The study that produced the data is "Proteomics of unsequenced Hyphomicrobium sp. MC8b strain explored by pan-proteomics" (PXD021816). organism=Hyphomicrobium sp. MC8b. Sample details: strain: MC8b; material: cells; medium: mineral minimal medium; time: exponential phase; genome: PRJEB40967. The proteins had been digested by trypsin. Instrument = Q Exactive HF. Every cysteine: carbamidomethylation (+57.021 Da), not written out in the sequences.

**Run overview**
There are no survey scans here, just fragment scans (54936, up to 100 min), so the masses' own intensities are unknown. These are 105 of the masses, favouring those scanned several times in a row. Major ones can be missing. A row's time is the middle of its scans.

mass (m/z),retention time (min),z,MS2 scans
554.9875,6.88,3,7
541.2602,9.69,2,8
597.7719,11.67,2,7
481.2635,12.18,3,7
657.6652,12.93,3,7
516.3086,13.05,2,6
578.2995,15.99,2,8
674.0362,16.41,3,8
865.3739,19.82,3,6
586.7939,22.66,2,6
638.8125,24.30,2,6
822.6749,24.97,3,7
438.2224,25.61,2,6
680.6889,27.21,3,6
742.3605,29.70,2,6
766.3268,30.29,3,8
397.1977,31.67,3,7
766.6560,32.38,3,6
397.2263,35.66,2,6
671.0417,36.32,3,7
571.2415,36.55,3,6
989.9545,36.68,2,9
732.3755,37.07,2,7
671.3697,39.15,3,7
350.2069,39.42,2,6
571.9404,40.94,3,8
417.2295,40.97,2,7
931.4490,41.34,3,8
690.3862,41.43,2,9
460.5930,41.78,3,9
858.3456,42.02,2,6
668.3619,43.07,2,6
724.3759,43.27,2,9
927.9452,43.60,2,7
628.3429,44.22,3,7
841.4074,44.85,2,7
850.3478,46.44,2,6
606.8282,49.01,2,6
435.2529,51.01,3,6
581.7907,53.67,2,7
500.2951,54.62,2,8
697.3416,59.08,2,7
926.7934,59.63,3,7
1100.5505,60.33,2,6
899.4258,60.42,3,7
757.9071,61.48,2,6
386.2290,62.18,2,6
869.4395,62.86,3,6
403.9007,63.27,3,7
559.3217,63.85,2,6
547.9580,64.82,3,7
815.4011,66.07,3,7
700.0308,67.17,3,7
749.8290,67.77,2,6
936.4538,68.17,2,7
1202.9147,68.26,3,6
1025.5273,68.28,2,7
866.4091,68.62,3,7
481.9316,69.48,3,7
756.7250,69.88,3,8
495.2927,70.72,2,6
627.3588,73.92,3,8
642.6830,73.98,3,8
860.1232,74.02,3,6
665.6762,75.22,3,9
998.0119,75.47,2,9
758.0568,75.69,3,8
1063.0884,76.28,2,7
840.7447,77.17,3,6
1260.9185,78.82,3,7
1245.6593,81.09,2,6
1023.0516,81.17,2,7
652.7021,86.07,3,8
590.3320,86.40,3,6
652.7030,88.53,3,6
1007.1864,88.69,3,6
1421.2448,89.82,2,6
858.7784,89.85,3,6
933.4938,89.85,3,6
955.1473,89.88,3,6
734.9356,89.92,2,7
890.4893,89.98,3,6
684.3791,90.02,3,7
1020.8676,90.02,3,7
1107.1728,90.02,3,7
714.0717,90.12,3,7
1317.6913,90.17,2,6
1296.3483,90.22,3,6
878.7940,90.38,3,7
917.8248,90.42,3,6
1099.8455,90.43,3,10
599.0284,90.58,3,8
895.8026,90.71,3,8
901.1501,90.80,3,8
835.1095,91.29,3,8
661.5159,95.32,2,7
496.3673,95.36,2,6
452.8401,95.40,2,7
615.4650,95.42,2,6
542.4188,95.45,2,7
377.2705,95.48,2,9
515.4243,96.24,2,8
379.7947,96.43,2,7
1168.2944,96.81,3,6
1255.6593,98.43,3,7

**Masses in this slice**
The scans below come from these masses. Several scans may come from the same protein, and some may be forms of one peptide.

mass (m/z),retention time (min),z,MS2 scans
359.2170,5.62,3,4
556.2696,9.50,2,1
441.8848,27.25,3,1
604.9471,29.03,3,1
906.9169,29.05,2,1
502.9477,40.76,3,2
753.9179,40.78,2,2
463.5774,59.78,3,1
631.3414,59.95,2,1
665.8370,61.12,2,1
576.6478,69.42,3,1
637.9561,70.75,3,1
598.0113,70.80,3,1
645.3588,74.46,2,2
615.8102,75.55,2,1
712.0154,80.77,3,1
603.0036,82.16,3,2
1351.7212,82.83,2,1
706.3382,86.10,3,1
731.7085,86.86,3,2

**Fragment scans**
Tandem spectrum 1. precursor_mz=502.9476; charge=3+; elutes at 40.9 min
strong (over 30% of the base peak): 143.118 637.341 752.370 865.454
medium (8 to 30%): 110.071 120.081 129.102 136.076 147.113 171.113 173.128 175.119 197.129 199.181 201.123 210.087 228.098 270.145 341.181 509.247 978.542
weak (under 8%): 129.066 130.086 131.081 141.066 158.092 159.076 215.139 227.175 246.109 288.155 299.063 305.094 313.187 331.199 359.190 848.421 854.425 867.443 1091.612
Call: unknown

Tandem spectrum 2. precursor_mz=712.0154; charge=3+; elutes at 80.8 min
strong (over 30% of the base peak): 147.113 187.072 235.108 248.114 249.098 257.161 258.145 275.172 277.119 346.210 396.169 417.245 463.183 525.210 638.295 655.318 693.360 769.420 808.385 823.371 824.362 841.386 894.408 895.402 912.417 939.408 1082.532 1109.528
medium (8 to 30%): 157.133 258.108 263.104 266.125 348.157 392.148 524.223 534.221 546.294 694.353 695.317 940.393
Call: QHFEIGEALGLMDFEAAQK [very strong, 99%]
Assignments: 808.385 y7; 912.417 b8; 525.210 b4-NH3; 417.245 y4; 258.145 y2-NH3; 249.098 b2-NH3; 939.408 y8; 693.360 y6; 346.210 y3; 1082.532 b10; 841.386 b7; 895.402 b8-NH3; 824.362 b7-NH3; 1109.528 y10; 894.408 b8-H2O; 277.119 int. FE; 638.295 b5-NH3; 823.371 b7-H2O; 248.114 b2-H2O; 655.318 b5; 396.169 b3-NH3; 463.183 int. DFEA; 147.113 y1; 275.172 y2; 187.072 int. GE; 257.161 y2-H2O; 524.223 b4-H2O; 348.157 b6-NH3^2+; 392.148 int. DFE; 546.294 y5; 266.125 b2; 695.317 b6-NH3; 258.108 int. GEA; 263.104 b4-NH3^2+

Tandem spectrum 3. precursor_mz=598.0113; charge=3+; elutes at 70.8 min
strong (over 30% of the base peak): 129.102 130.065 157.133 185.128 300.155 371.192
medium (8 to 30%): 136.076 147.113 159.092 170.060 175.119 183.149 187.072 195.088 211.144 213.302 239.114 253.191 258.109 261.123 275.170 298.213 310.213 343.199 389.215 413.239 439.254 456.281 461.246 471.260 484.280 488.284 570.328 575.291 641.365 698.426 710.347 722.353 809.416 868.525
Call: KVPYPIVAIVGYTNAGK with an M+2 precursor [very strong, 99%]
Assignments: 129.102 y1-H2O; 136.076 imm(Y); 710.347 y7; 698.426 b6; 488.284 b4; 809.416 y8; 211.144 b2-NH3; 868.525 b8; 275.170 y3; 471.260 b4-NH3; 389.215 y4; 147.113 y1

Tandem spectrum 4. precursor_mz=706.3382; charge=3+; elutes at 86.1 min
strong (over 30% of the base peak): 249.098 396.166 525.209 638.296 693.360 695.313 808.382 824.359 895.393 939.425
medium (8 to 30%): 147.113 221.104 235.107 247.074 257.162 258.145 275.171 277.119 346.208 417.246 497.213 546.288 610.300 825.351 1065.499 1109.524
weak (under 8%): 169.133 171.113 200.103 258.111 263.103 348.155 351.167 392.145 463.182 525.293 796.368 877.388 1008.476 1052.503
Against scan 2, the neutral mass is about 17.03 Da lighter. The peaks in common include scan 2's y2, y3, y4, y5, y6, y7, y8 and y10. Moved by the same mass: scan 2's b2 to 249.098, b5 to 638.296, b7 to 824.359, b8 to 895.393, b10 to 1065.499.
Call: [Gln->pyro-Glu]-QHFEIGEALGLMDFEAAQK [very strong, 99%]
Assignments: 525.209 b4; 824.359 b7; 638.296 b5; 895.393 b8; 396.166 b3; 808.382 y7; 249.098 b2; 695.313 b6; 693.360 y6; 939.425 y8; 417.246 y4; 258.145 y2-NH3; 1065.499 b10; 610.300 a5; 546.288 y5; 1109.524 y10; 346.208 y3; 277.119 int. FE; 257.162 y2-H2O; 147.113 y1; 247.074 int. MD; 275.171 y2; 235.107 int. DF-CO; 221.104 a2; 497.213 a4; 463.182 int. DFEA; 392.145 int. DFE; 348.155 int. FEA; 171.113 int. IG; 877.388 b8-H2O; 200.103 int. AQ; 263.103 int. DF; 1008.476 b9; 1052.503 y9

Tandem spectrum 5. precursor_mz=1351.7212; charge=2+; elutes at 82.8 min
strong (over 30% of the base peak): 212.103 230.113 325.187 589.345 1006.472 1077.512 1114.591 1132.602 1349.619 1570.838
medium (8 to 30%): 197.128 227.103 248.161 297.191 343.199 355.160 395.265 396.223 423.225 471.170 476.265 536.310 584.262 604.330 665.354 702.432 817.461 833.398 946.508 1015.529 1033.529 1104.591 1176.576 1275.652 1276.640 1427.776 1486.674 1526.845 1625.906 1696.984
Call: HGPIALIDESVPVIVVAPEDDLFEK [strong, 85%]
Assignments: 1132.602 b11; 1114.591 b11-H2O; 1570.838 y14; 589.345 b6; 817.461 b8; 702.432 b7; 1033.529 b10; 1015.529 b10-H2O; 395.265 int. PIAL; 946.508 b9; 476.265 b5; 423.225 y3; 536.310 y4

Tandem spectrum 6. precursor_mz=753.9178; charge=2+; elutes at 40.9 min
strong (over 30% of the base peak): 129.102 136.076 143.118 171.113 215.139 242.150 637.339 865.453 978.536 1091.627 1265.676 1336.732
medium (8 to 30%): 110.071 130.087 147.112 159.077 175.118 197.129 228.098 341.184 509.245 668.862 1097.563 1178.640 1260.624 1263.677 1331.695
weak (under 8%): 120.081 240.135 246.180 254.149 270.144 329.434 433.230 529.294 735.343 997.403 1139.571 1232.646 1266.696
Call: unknown

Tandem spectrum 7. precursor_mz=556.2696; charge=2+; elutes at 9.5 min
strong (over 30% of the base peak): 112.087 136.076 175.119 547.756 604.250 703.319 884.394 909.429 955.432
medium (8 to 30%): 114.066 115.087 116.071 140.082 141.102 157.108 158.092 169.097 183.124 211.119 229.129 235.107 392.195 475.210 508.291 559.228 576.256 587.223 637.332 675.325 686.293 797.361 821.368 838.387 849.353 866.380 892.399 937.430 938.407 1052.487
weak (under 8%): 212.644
Call: RASCEVYAR [very strong, 99%]
Assignments: 175.119 y1; 547.756 precursor-NH3^2+; 136.076 imm(Y); 604.250 b5; 884.394 y7; 112.087 imm(R-NH3); 703.319 b6; 955.432 y8; 158.092 y1-NH3; 866.380 b7; 838.387 a7; 229.129 y2-NH3; 587.223 b5-NH3; 157.108 y1-H2O; 686.293 b6-NH3; 508.291 y4; 392.195 y3-NH3; 211.119 b2-NH3; 675.325 a6; 576.256 a5; 849.353 b7-NH3; 938.407 y8-NH3; 475.210 b4; 637.332 y5; 235.107 int. YA; 797.361 y6

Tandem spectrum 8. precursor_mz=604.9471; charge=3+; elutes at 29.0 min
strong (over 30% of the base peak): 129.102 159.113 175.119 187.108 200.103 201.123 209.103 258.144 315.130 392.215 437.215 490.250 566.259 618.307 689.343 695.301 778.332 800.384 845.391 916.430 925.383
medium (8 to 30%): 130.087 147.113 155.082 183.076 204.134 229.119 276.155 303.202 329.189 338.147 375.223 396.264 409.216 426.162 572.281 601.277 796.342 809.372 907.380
Call: DIAHEETEAQAQDVEK [very strong, 99%]
Assignments: 129.102 y1-H2O; 201.123 a2; 689.343 y6; 800.384 y7-NH3; 200.103 int. AQ; 778.332 b7-H2O; 566.259 b5; 695.301 b6; 258.144 y2-H2O; 315.130 int. AQD; 209.103 int. AH; 437.215 b4; 925.383 b8; 490.250 y4; 618.307 y5; 147.113 y1; 130.087 y1-NH3; 907.380 b8-H2O; 601.277 y5-NH3; 229.119 b2; 276.155 y2; 375.223 y3; 796.342 b7; 338.147 int. AHE; 409.216 a4

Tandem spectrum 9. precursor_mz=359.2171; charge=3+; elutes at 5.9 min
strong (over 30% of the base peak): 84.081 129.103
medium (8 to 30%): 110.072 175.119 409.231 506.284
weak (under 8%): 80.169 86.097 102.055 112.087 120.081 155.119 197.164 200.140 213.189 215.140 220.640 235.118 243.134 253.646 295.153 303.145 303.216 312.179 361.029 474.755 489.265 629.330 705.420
Call: KLEAKPPHR [very strong, 99%]
Assignments: 84.081 imm(K-NH3); 175.119 y1; 506.284 y4; 409.231 y3; 110.072 imm(H); 86.097 imm(L/I); 253.646 y4^2+; 705.420 y6; 312.179 y2; 102.055 imm(E); 112.087 imm(R-NH3); 295.153 y2-NH3

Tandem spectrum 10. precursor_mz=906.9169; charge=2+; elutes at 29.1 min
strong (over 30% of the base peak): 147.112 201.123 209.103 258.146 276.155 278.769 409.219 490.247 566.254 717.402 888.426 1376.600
Same neutral mass as scan 8, in a different charge state and at about the same time. Recurring here: scan 8's b5, y1, y2 and y4.
Call: DIAHEETEAQAQDVEK [strong, 90%]
Assignments: 258.146 y2-H2O; 566.254 b5; 276.155 y2; 1376.600 y12; 147.112 y1; 888.426 y8; 209.103 int. AH; 490.247 y4; 201.123 a2

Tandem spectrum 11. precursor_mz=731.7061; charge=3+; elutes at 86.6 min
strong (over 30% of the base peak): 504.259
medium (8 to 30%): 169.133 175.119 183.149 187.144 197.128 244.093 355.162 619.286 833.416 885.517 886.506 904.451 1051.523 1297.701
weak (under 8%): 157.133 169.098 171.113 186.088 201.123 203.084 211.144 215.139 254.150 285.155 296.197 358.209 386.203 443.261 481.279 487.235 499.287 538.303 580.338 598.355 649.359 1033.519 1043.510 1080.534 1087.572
Call: ITGAGVVAMDQVFATLDPTMR [very strong, 99%]
Assignments: 504.259 y4; 1051.523 y9; 904.451 y8; 833.416 y7; 175.119 y1; 619.286 y5; 197.128 b2-H2O; 187.144 a2; 244.093 int. DQ; 487.235 y4-NH3; 1043.510 b11; 1033.519 y9-H2O; 254.150 b3-H2O; 285.155 int. GAGV; 215.139 b2; 499.287 b6; 171.113 int. VA; 203.084 int. AM; 598.355 b7; 481.279 b6-H2O; 186.088 int. GAG

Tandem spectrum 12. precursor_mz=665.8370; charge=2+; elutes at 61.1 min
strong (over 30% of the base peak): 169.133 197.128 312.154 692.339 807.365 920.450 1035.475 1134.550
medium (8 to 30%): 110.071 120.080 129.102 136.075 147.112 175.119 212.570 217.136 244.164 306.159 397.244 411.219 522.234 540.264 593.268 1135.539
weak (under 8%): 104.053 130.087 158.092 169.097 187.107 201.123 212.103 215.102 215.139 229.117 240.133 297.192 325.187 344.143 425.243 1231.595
Call: VPVDIDVASEMR [very strong, 99%]
Assignments: 169.133 a2; 1035.475 y9; 197.128 b2; 312.154 int. PVD; 807.365 y7; 692.339 y6; 920.450 y8; 1134.550 y10; 306.159 y2; 175.119 y1; 593.268 y5; 411.219 b4; 540.264 int. PVDID; 522.234 y4; 215.102 int. VD; 1231.595 y11; 229.117 int. DI; 344.143 int. DID; 158.092 y1-NH3; 104.053 imm(M); 201.123 int. DI-CO; 187.107 int. VD-CO

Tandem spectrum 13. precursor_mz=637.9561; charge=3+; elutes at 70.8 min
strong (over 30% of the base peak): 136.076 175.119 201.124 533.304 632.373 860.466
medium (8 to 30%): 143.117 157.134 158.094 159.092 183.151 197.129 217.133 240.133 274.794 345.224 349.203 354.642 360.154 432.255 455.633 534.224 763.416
Call: not identified

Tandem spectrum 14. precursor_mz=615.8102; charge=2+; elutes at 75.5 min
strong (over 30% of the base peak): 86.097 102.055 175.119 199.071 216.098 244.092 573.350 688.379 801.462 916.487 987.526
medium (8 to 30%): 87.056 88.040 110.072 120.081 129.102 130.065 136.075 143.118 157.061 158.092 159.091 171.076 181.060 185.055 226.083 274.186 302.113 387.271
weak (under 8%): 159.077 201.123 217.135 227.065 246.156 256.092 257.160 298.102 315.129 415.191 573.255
Call: NEADLDWLVR [very strong, 99%]
Assignments: 573.350 y4; 175.119 y1; 86.097 imm(L/I); 216.098 a2; 987.526 y8; 916.487 y7; 801.462 y6; 102.055 imm(E); 244.092 b2; 688.379 y5; 226.083 b2-H2O; 159.091 imm(W); 387.271 y3; 88.040 imm(D); 87.056 a1; 274.186 y2; 158.092 y1-NH3; 302.113 int. DW; 298.102 b3-NH3; 227.065 b2-NH3; 315.129 b3; 257.160 y2-NH3

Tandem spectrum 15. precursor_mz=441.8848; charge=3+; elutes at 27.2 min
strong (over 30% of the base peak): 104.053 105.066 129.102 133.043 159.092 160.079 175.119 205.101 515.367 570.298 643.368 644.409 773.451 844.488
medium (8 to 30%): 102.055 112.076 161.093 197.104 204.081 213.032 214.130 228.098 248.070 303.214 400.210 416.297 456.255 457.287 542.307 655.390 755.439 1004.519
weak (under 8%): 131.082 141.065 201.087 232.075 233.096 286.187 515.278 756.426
Call: MTSCAEEVLKR [very strong, 99%]
Assignments: 175.119 y1; 844.488 y7; 104.053 imm(M); 773.451 y6; 644.409 y5; 515.367 y4; 133.043 imm(C(cam)); 205.101 a2; 248.070 int. SC; 416.297 y3; 303.214 y2; 1004.519 y8; 204.081 int. CA-CO; 102.055 imm(E); 755.439 y6-H2O; 233.096 b2; 232.075 int. CA; 201.087 int. AE; 286.187 y2-NH3; 756.426 y6-NH3
Another precursor seems to contribute: RLGENIWGRPK (3+, m/z 442.59): 456.255 b4; 457.287 y4; 570.298 b5; 643.368 y5

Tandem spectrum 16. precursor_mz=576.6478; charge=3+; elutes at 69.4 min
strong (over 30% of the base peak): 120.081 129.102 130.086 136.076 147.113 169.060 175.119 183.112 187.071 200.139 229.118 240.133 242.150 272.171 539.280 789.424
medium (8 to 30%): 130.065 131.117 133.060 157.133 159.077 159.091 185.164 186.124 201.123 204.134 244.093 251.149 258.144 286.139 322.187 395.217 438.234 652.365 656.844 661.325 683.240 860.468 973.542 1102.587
Call: EGVLQVELAHLTYQK [very strong, 99%]
Assignments: 129.102 y1-H2O; 187.071 b2; 789.424 y6; 147.113 y1; 130.086 y1-NH3; 539.280 y4; 136.076 imm(Y); 169.060 b2-H2O; 258.144 a3; 860.468 y7; 652.365 y5; 322.187 int. LAH; 395.217 y6^2+; 1102.587 y9; 973.542 y8; 286.139 b3; 438.234 y3; 656.844 y11-NH3^2+; 159.077 a2

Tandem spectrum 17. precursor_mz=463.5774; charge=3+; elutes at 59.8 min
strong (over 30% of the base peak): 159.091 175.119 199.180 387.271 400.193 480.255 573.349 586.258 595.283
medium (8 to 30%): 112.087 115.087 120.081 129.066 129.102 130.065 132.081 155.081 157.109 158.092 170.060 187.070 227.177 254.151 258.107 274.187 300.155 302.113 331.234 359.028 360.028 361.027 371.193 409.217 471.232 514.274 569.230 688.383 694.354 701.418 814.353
Call: RNEADLDWLVR with an M+2 precursor [very strong, 99%]
Assignments: 586.258 b5; 175.119 y1; 159.091 imm(W); 387.271 y3; 573.349 y4; 400.193 b3; 274.187 y2; 300.155 int. ADL; 158.092 y1-NH3; 187.070 int. AD; 688.383 y5; 471.232 b4; 569.230 b5-NH3; 302.113 int. DW; 112.087 imm(R-NH3); 157.109 y1-H2O

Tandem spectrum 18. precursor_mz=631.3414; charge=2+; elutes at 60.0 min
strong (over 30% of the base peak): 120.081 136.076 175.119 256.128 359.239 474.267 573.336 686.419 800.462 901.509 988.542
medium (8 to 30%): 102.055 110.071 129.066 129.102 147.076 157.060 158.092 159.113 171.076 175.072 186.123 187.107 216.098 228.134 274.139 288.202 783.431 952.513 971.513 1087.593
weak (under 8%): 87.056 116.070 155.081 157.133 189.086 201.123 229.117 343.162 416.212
Call: SSVSTNLVDALR [very strong, 99%]
Assignments: 988.542 y9; 359.239 y3; 175.119 y1; 573.336 y5; 901.509 y8; 474.267 y4; 256.128 b3-H2O; 800.462 y7; 686.419 y6; 175.072 b2; 147.076 a2; 187.107 int. SV; 159.113 int. SV-CO; 783.431 y7-NH3; 228.134 int. NL; 157.060 b2-H2O; 274.139 b3; 158.092 y1-NH3; 216.098 int. TN; 288.202 y2; 171.076 int. ST-H2O; 971.513 y9-NH3; 416.212 int. STNL; 87.056 imm(N); 343.162 b4-H2O; 189.086 int. ST

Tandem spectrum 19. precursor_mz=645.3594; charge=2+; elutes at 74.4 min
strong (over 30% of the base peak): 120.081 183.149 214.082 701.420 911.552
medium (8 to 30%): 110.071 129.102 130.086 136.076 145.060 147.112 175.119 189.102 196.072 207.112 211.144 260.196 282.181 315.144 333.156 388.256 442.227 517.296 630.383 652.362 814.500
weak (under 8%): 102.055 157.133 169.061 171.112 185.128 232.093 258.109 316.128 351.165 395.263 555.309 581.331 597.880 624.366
Call: GSSFPIALEGALK [very strong, 99%]
Assignments: 120.081 imm(F); 911.552 y9; 701.420 y7; 183.149 int. PI-CO; 214.082 b3-H2O; 282.181 int. PIA; 129.102 y1-H2O; 211.144 int. PI; 388.256 y4; 814.500 y8; 517.296 y5; 147.112 y1; 630.383 y6; 130.086 y1-NH3; 145.060 b2; 260.196 y2; 395.263 int. PIAL; 185.128 int. IA; 581.331 int. PIALEG; 102.055 imm(E); 258.109 int. EGA; 232.093 b3; 157.133 int. IA-CO

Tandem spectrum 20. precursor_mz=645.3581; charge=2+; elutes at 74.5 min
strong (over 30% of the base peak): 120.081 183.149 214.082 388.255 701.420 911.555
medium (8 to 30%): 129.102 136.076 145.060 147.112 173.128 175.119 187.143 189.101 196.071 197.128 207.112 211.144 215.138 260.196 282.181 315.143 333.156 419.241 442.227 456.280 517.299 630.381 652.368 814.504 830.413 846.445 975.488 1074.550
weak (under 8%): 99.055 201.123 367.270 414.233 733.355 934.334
The same precursor as scan 19 and at about the same time. The peaks in common include that scan's y1, y2, y4, y5, y6, y7, y8 and y9.
Call: GSSFPIALEGALK [very strong, 99%]
Assignments: 120.081 imm(F); 911.555 y9; 701.420 y7; 183.149 int. PI-CO; 214.082 b3-H2O; 388.255 y4; 282.181 int. PIA; 814.504 y8; 211.144 int. PI; 517.299 y5; 630.381 y6; 147.112 y1; 260.196 y2; 129.102 y1-H2O; 456.280 y9^2+; 145.060 b2

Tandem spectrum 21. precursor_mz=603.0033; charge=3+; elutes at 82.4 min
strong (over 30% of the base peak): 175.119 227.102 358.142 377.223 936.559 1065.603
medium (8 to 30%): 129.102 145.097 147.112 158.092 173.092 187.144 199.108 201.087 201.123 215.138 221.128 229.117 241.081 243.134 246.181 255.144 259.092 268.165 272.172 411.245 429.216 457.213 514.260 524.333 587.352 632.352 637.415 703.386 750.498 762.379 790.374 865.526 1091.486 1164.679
Call: ATLEEVVEADLILHVR [very strong, 99%]
Assignments: 175.119 y1; 1065.603 y9; 936.559 y8; 524.333 y4; 750.498 y6; 1164.679 y10; 637.415 y5; 865.526 y7; 173.092 b2; 411.245 y3; 158.092 y1-NH3; 145.097 a2; 268.165 b3-H2O

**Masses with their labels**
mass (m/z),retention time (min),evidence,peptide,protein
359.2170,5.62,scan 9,KLEAKPPHR,kup
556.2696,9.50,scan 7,RASCEVYAR,-
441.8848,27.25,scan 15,MTSCAEEVLKR,serS
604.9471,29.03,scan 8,DIAHEETEAQAQDVEK,hflX
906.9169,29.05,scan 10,DIAHEETEAQAQDVEK,hflX
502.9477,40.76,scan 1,unknown,-
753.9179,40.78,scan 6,unknown,-
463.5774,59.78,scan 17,RNEADLDWLVR with an M+2 precursor,kup
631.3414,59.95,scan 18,SSVSTNLVDALR,glmS
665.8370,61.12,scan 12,VPVDIDVASEMR,a variant or close relative of glmS
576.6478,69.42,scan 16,EGVLQVELAHLTYQK,hflX
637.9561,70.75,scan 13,unknown,-
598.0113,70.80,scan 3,KVPYPIVAIVGYTNAGK with an M+2 precursor,hflX
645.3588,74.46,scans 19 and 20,GSSFPIALEGALK,glmS
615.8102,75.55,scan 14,NEADLDWLVR,kup
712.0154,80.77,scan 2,QHFEIGEALGLMDFEAAQK,serS
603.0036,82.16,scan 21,ATLEEVVEADLILHVR,hflX
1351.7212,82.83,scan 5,HGPIALIDESVPVIVVAPEDDLFEK,a variant or close relative of glmS
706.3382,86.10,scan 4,[Gln->pyro-Glu]-QHFEIGEALGLMDFEAAQK,serS
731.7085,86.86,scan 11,ITGAGVVAMDQVFATLDPTMR,hflX

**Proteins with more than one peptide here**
- Scans 2, 4 and 15: 2 peptides of Serine--tRNA ligase (serS, A0A1I7NEF1, Hyphomicrobium facile). These scans cover residues 140-158 and 302-312 of its 426 residues.
- Scans 3, 8, 10, 11, 16 and 21: 5 peptides of GTPase HflX (hflX, A0A1I7NWG1, Hyphomicrobium facile). These scans cover residues 159-173, 235-251, 258-278 and 310-341 of its 472 residues.
- Scans 5, 12, 18, 19 and 20: 4 peptides of Glutamine--fructose-6-phosphate aminotransferase [isomerizing] (glmS, A0A1I7NV28, Hyphomicrobium facile) or of its close relatives.
- Scans 9, 14 and 17: 3 peptides of Probable potassium transport system protein Kup (kup, A0A1I7MWU7, Hyphomicrobium facile). These scans cover residues 469-488 of its 638 residues.